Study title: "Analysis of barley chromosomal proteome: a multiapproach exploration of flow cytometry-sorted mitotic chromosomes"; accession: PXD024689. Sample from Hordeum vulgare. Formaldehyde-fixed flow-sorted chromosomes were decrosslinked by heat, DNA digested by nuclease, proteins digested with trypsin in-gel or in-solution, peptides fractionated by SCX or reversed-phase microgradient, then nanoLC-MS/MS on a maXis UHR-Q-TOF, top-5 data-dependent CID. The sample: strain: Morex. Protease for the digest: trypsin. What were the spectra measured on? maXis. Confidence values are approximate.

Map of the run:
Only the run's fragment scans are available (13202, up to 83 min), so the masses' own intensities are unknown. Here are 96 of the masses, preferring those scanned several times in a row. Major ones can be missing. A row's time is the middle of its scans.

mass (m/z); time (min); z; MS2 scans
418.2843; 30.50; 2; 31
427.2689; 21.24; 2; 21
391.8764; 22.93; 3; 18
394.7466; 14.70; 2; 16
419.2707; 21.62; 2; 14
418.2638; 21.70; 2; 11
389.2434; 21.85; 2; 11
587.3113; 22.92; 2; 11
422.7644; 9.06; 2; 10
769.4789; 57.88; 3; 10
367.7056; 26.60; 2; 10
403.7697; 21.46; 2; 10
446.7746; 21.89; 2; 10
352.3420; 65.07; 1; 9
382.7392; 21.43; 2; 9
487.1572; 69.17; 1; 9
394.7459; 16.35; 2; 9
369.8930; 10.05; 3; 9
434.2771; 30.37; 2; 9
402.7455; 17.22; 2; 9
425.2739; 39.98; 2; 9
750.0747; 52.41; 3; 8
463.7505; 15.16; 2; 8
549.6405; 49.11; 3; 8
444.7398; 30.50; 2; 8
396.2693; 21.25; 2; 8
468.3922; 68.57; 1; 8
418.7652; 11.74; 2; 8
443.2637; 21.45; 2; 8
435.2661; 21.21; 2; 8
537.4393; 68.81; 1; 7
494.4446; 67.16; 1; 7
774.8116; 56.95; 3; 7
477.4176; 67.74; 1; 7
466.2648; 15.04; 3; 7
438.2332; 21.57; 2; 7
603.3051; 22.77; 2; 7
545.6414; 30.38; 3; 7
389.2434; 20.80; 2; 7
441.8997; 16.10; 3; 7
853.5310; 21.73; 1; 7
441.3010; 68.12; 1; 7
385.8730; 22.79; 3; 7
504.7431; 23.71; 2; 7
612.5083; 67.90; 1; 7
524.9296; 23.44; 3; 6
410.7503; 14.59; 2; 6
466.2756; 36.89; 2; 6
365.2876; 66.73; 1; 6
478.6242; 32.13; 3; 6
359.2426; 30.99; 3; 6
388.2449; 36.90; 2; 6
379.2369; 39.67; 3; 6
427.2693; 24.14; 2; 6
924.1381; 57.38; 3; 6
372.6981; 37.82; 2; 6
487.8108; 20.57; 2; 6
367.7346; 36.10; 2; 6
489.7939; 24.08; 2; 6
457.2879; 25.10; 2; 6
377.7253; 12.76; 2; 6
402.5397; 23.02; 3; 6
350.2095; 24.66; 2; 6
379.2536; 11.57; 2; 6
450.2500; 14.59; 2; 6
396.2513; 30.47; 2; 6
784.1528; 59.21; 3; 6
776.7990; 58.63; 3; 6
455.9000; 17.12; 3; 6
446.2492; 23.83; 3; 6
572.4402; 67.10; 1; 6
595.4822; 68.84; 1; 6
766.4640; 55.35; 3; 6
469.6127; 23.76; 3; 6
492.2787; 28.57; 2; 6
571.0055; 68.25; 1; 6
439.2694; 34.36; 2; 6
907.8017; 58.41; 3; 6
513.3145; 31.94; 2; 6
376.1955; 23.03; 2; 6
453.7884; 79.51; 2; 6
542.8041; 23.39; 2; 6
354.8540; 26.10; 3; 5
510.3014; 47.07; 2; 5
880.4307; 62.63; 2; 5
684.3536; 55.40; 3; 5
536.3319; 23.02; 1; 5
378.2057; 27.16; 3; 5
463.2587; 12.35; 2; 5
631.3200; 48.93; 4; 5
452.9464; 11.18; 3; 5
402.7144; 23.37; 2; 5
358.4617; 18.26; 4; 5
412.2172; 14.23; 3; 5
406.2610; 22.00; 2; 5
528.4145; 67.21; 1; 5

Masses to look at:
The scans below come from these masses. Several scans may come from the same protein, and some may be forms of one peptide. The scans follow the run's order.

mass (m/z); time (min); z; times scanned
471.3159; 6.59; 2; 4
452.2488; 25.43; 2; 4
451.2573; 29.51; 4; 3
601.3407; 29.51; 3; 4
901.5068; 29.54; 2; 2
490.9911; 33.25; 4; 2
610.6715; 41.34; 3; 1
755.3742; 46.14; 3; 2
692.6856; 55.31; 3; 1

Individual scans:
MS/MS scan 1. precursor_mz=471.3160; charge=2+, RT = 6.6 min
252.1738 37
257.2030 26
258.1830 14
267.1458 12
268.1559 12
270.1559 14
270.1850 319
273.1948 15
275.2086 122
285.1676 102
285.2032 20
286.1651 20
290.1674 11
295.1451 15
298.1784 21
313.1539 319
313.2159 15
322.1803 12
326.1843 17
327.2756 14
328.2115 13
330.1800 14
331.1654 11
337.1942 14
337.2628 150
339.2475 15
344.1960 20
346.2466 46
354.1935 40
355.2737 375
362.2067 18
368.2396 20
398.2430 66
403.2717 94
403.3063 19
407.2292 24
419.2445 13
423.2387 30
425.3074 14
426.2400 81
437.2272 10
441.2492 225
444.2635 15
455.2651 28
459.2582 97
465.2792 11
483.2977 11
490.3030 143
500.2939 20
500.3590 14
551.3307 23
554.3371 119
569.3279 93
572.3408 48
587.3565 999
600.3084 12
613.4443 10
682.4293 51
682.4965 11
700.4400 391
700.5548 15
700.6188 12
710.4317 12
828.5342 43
Peak identities: 258.1830 is y2-NH3, 270.1850 is b5++, 275.2086 is y2, 298.1784 is int. LPS, 313.1539 is int. PSGA, 327.2756 is a3, 337.2628 is b3-H2O, 344.1960 is int. SGAK, 346.2466 is y3, 355.2737 is b3, 403.2717 is y4, 441.2492 is int. PSGAK, 490.3030 is y5, 587.3565 is y6, 682.4293 is y7-H2O, 700.4400 is y7, 828.5342 is y8
Interpretation: IKLPSGAKK (confidence 99%)
From: Predicted protein (F2CT73)

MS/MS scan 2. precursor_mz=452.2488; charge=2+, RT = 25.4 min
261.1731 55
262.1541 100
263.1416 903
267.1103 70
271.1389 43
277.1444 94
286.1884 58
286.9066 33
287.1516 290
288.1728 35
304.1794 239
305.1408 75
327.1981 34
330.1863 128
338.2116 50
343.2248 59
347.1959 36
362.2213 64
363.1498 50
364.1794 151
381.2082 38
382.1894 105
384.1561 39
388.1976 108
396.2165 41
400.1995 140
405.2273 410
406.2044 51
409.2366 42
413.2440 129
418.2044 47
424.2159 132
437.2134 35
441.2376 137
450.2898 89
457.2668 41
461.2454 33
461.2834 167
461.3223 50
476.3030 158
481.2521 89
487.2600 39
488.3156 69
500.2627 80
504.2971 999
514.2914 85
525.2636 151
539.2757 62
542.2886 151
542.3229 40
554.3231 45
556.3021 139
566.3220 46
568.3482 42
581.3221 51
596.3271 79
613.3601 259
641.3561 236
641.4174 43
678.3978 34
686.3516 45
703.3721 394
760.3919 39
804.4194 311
Peak identities: 263.1416 is y2, 304.1794 is int. FR, 330.1863 is b3-H2O, 382.1894 is y3-H2O, 400.1995 is y3, 405.2273 is int. TFR, 441.2376 is int. FRH, 476.3030 is a4, 504.2971 is b4, 539.2757 is y4-NH3, 542.2886 is int. TFRH, 556.3021 is y4, 613.3601 is a5, 641.3561 is b5, 686.3516 is y5-NH3, 703.3721 is y5, 804.4194 is y6
Interpretation: VTFRHPF (confidence 99%)
From: Predicted protein (F2CT73)

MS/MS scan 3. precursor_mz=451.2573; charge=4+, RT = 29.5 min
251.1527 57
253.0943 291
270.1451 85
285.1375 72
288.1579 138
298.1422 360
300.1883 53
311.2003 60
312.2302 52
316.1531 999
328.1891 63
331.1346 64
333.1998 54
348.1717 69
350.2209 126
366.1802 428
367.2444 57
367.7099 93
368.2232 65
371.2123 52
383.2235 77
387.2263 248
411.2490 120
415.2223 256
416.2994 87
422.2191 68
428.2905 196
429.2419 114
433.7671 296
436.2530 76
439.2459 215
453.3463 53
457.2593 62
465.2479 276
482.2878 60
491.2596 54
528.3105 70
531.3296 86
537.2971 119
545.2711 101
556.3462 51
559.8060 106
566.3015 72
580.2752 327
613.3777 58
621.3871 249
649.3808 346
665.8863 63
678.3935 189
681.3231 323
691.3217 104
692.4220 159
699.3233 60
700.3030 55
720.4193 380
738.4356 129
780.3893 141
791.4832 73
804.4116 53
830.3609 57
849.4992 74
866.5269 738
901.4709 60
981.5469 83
Peak identities: 428.2905 is y4, 433.7671 is y9++, 482.2878 is y5-NH3, 491.2596 is b15+++, 556.3462 is y6, 559.8060 is y11++, 665.8863 is y13++, 849.4992 is y9-NH3, 866.5269 is y9, 981.5469 is y10
Interpretation: GVVTDVIHDPGRGAPLAK (confidence 90%)
From: Predicted protein (F2CT73)

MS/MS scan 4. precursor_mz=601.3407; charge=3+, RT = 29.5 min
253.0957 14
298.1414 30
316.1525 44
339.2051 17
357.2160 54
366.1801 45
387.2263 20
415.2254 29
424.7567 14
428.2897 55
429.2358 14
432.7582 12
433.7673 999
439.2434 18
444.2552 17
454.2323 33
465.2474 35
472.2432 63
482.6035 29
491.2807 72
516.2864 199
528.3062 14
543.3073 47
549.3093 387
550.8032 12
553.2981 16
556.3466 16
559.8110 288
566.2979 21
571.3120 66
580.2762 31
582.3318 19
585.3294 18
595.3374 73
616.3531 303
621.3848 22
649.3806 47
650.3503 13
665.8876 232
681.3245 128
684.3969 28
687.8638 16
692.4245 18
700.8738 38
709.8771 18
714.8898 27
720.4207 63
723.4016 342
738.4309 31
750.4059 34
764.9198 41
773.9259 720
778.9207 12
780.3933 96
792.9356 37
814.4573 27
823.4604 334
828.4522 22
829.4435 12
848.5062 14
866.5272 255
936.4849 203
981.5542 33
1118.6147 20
The same neutral mass as scan 3, in a different charge state and at about the same time. Recurring here: scan 3's y4, y6, y9, y9++, y10, y11++ and y13++.
Peak identities: 253.0957 is int. HD, 298.1414 is int. VTD-H2O, 316.1525 is int. VTD, 339.2051 is b4-H2O, 357.2160 is b4, 366.1801 is int. IHD, 428.2897 is y4, 429.2358 is int. TDVI, 433.7673 is y9++, 439.2434 is int. PGRGA, 454.2323 is b5-H2O, 465.2474 is int. DVIH, 472.2432 is b5, 491.2807 is y10++, 516.2864 is y15+++, 549.3093 is y16+++, 550.8032 is y11-H2O++, 553.2981 is b6-H2O, 556.3466 is y6, 559.8110 is y11++, 571.3120 is b6, 582.3318 is y17+++, 595.3374 is precursor-H2O+++, 616.3531 is y12++, 665.8876 is y13++, 684.3969 is b7, 687.8638 is b14++, 714.8898 is y14-NH3++, 723.4016 is y14++, 764.9198 is y15-H2O++, 773.9259 is y15++, 792.9356 is b16++, 814.4573 is y16-H2O++, 823.4604 is y16++, 828.4522 is b17++, 866.5272 is y9, 936.4849 is b9, 981.5542 is y10, 1118.6147 is y11
Interpretation: GVVTDVIHDPGRGAPLAK (confidence 99%)
From: Predicted protein (F2CT73)

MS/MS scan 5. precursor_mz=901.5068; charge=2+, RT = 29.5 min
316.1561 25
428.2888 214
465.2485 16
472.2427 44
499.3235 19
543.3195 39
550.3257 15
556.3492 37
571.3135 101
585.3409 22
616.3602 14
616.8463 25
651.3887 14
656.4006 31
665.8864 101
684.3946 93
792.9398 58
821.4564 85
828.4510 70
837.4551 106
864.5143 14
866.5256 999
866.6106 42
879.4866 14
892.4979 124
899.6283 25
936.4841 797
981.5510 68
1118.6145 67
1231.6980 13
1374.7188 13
Same neutral mass as scan 3, at another charge and at about the same time. Shared peaks include that scan's y4, y6, y9, y10 and y13++.
Peak identities: 428.2888 is y4, 465.2485 is int. DVIH, 472.2427 is b5, 499.3235 is y5, 543.3195 is a6, 556.3492 is y6, 571.3135 is b6, 656.4006 is a7, 665.8864 is y13++, 684.3946 is b7, 792.9398 is b16++, 821.4564 is b8, 828.4510 is b17++, 866.5256 is y9, 892.4979 is precursor-H2O++, 936.4841 is b9, 981.5510 is y10, 1118.6145 is y11, 1231.6980 is y12, 1374.7188 is b14
Interpretation: GVVTDVIHDPGRGAPLAK (confidence 99%)
From: Predicted protein (F2CT73)

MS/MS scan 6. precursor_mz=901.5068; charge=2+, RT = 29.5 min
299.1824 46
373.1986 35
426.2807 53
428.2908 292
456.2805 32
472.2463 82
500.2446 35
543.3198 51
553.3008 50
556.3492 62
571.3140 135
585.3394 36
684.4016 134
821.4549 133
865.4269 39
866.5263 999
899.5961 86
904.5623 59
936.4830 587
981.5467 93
The same precursor as scan 5 and at about the same time. Shared peaks include scan 5's b6, b7, b8, b9, y4, y6, y9 and y10.
Peak identities: 428.2908 is y4, 472.2463 is b5, 543.3198 is a6, 553.3008 is b6-H2O, 556.3492 is y6, 571.3140 is b6, 684.4016 is b7, 821.4549 is b8, 866.5263 is y9, 936.4830 is b9, 981.5467 is y10
Interpretation: GVVTDVIHDPGRGAPLAK (confidence 90%)
From: Predicted protein (F2CT73)

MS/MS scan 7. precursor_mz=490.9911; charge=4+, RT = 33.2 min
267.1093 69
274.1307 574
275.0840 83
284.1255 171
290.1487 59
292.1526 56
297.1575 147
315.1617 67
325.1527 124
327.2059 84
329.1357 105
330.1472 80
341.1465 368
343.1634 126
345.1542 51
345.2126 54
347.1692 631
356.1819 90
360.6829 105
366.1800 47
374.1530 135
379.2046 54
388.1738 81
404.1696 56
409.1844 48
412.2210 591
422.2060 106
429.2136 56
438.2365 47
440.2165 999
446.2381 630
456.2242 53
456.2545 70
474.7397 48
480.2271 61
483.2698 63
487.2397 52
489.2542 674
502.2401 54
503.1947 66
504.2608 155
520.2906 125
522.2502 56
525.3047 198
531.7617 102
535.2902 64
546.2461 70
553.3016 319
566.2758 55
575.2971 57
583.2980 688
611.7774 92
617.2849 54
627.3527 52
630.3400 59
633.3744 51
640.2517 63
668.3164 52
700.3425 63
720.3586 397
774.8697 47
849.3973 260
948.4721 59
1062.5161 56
Peak identities: 284.1255 is int. PEG, 290.1487 is y2, 292.1526 is y5++, 325.1527 is int. NVE-H2O, 327.2059 is int. GGVI, 330.1472 is y3-NH3, 341.1465 is int. PEGG, 343.1634 is int. NVE, 347.1692 is y3, 360.6829 is y6++, 366.1800 is int. VEH, 374.1530 is int. C(+57.02)NV, 404.1696 is int. EHH, 409.1844 is int. HVGD, 429.2136 is y4-NH3, 440.2165 is int. PEGGV, 446.2381 is y4, 474.7397 is y8++, 480.2271 is int. NVEH, 487.2397 is int. VIC(+57.02)N, 503.1947 is int. C(+57.02)NVE, 531.7617 is y9++, 553.3016 is int. PEGGVI, 566.2758 is y5-NH3, 583.2980 is y5, 611.7774 is y10++, 668.3164 is y11++, 720.3586 is y6, 774.8697 is y14++, 849.3973 is y7, 948.4721 is y8, 1062.5161 is y9
Interpretation: SVPEGGVIC(+57.02)NVEHHVGDR (confidence 99%)
From: Predicted protein (F2CT73)

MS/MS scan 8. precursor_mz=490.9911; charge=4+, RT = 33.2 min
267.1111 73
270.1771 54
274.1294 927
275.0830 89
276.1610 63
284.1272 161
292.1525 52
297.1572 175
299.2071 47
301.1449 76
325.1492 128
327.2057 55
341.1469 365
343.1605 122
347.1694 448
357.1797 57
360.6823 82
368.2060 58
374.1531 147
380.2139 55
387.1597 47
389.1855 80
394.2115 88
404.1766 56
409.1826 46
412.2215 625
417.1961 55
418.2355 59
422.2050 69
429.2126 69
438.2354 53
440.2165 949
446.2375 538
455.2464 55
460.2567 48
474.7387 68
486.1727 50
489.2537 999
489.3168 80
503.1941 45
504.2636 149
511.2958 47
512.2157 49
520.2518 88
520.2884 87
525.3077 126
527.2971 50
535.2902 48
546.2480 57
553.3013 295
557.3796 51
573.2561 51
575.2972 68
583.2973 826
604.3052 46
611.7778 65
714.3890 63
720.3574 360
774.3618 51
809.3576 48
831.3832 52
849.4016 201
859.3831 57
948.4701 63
The same precursor as scan 7 and at about the same time. The peaks in common include scan 7's y5, y5++, y6, y6++, y7, y8, y8++ and y10++.
Peak identities: 284.1272 is int. PEG, 292.1525 is y5++, 327.2057 is int. GGVI, 341.1469 is int. PEGG, 343.1605 is int. NVE, 347.1694 is y3, 360.6823 is y6++, 374.1531 is int. C(+57.02)NV, 409.1826 is int. HVGD, 429.2126 is y4-NH3, 440.2165 is int. PEGGV, 446.2375 is y4, 474.7387 is y8++, 503.1941 is int. C(+57.02)NVE, 553.3013 is int. PEGGVI, 583.2973 is y5, 611.7778 is y10++, 720.3574 is y6, 831.3832 is y7-H2O, 849.4016 is y7, 948.4701 is y8
Interpretation: SVPEGGVIC(+57.02)NVEHHVGDR (confidence 90%)
From: Predicted protein (F2CT73)

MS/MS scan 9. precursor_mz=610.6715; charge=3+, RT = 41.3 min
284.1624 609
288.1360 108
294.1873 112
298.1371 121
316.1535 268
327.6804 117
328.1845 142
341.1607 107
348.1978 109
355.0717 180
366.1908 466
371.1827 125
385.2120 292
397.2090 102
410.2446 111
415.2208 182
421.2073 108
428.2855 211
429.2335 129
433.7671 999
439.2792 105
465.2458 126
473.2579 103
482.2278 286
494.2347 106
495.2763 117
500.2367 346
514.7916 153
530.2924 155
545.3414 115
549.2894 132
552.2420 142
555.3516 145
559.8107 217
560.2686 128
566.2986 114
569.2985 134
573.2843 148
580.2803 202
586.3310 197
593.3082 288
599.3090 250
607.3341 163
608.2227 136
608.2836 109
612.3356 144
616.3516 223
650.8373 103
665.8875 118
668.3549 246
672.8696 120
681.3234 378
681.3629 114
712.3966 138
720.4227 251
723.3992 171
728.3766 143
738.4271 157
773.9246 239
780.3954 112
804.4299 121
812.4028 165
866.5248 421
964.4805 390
Peak identities: 284.1624 is b3, 316.1535 is int. VTD, 385.2120 is b4, 415.2208 is int. VVTD, 428.2855 is y4, 433.7671 is y9++, 465.2458 is int. DVIH, 482.2278 is b5-H2O, 500.2367 is b5, 559.8107 is y11++, 599.3090 is b6, 616.3516 is y12++, 665.8875 is y13++, 712.3966 is b7, 723.3992 is y14++, 773.9246 is y15++, 866.5248 is y9, 964.4805 is b9
Interpretation: (+27.99)-GVVTDVIHDPGRGAPLAK (confidence 40%)
From: Predicted protein (F2CT73), if the peptide is right

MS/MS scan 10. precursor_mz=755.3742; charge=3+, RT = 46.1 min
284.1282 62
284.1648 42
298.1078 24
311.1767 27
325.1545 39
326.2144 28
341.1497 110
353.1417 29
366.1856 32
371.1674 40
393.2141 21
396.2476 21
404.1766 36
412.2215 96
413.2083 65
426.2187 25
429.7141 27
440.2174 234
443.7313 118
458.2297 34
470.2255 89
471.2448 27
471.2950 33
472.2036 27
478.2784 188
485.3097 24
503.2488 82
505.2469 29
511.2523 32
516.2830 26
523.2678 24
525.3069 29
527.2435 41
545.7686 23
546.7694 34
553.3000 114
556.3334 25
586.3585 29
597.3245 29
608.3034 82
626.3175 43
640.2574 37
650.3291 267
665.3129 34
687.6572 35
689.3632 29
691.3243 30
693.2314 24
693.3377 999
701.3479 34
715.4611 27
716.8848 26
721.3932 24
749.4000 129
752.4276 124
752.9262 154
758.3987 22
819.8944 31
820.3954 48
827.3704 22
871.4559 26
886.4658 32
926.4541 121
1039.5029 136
Against scan 7, this peptide measures about 303.17 Da heavier. Moved by the same mass, divided by the ion's charge: scan 7's y3 to 650.3291 (y6 here), y4 to 749.4000 (y7 here), y5 to 886.4658 (y8 here), y5++ to 443.7313 (y8++ here), y11++ to 819.8944 (y14++ here).
Peak identities: 284.1648 is b3, 341.1497 is int. PEGG, 413.2083 is b4, 440.2174 is int. PEGGV, 443.7313 is y8++, 470.2255 is b5, 478.2784 is y4, 503.2488 is y9-H2O++, 527.2435 is b6, 553.3000 is int. PEGGVI, 608.3034 is b7-H2O, 626.3175 is b7, 650.3291 is y6, 693.3377 is y19+++, 721.3932 is b8-H2O, 749.4000 is y7, 819.8944 is y14++, 820.3954 is y14++ isotope, 886.4658 is y8, 926.4541 is y17++, 1039.5029 is y19++
Interpretation: SVPEGGVIC(+57.02)NVEHHVGDRGVF (confidence 99%)
From: Predicted protein (F2CT73)

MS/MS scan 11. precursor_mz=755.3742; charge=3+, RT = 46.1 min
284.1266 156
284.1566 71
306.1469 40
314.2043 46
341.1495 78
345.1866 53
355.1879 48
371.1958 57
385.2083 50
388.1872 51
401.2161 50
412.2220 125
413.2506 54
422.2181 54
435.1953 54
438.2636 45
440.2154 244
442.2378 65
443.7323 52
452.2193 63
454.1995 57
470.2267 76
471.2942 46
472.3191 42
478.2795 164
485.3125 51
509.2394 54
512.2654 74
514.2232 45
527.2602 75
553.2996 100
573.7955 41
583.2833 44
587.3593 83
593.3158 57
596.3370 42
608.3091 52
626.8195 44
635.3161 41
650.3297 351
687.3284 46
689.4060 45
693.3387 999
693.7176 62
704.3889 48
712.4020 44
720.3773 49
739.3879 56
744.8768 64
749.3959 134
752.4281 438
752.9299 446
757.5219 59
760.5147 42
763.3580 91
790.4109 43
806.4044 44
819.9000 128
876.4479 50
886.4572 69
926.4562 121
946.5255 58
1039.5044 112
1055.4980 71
The same precursor as scan 10 and at about the same time. Recurring here: that scan's y6, y7, y8, y8++, y14++, y17++, y19++ and y19+++.
Peak identities: 284.1266 is int. PEG, 341.1495 is int. PEGG, 440.2154 is int. PEGGV, 443.7323 is y8++, 452.2193 is b5-H2O, 470.2267 is b5, 478.2795 is y4, 509.2394 is b6-H2O, 512.2654 is y9++, 553.2996 is int. PEGGVI, 608.3091 is b7-H2O, 650.3297 is y6, 693.3387 is y19+++, 749.3959 is y7, 763.3580 is y13++, 819.9000 is y14++, 886.4572 is y8, 926.4562 is y17++, 1039.5044 is y19++
Interpretation: SVPEGGVIC(+57.02)NVEHHVGDRGVF (confidence 99%)
From: Predicted protein (F2CT73)

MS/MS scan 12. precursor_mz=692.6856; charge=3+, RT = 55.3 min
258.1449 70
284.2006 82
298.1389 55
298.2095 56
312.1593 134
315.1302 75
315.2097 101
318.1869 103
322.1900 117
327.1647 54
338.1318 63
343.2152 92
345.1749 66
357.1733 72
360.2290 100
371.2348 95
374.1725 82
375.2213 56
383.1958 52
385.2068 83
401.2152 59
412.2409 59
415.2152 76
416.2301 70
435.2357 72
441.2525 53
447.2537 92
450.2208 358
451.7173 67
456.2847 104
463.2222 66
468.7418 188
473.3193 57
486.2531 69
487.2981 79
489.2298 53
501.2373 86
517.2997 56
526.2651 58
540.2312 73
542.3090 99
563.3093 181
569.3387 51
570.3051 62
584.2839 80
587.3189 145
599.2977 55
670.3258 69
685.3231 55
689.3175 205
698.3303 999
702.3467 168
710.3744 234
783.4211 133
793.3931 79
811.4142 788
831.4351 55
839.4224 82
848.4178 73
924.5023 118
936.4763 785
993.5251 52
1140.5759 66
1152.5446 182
Peak identities: 322.1900 is b3, 345.1749 is y3-H2O, 374.1725 is int. PEF, 450.2208 is y4, 463.2222 is int. FLSD, 468.7418 is y8++, 563.3093 is y5, 584.2839 is b5, 689.3175 is int. PEFLSD, 698.3303 is b6, 710.3744 is y6, 783.4211 is a7, 793.3931 is b7-H2O, 811.4142 is b7, 839.4224 is y7, 848.4178 is b15-H2O++, 924.5023 is b8, 936.4763 is y8, 993.5251 is b9-H2O, 1140.5759 is b10, 1152.5446 is y10
Interpretation: AHLFDNILSEPEFLSDTK (confidence 99%)
From: protein-serine/threonine phosphatase (F2DZ40)

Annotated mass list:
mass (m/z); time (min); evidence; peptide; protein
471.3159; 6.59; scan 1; IKLPSGAKK; Predicted protein (F2CT73)
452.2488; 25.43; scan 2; VTFRHPF; Predicted protein (F2CT73)
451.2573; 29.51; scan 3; GVVTDVIHDPGRGAPLAK; Predicted protein (F2CT73)
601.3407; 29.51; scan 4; GVVTDVIHDPGRGAPLAK; Predicted protein (F2CT73)
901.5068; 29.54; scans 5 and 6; GVVTDVIHDPGRGAPLAK; Predicted protein (F2CT73)
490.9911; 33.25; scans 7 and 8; SVPEGGVIC(+57.02)NVEHHVGDR; Predicted protein (F2CT73)
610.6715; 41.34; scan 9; (+27.99)-GVVTDVIHDPGRGAPLAK (only a guess); Predicted protein (F2CT73), if the peptide is right
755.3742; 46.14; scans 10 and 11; SVPEGGVIC(+57.02)NVEHHVGDRGVF; Predicted protein (F2CT73)
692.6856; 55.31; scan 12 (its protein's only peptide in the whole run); AHLFDNILSEPEFLSDTK; protein-serine/threonine phosphatase (F2DZ40) (rests on one peptide)

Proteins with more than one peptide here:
- Scans 1, 2, 3, 4, 5, 6, 7, 8, 10 and 11: 5 peptides of Predicted protein (F2CT73). These scans cover residues 43-67, 106-126 and 148-156 of its 261 residues. Scan 9 may belong here too.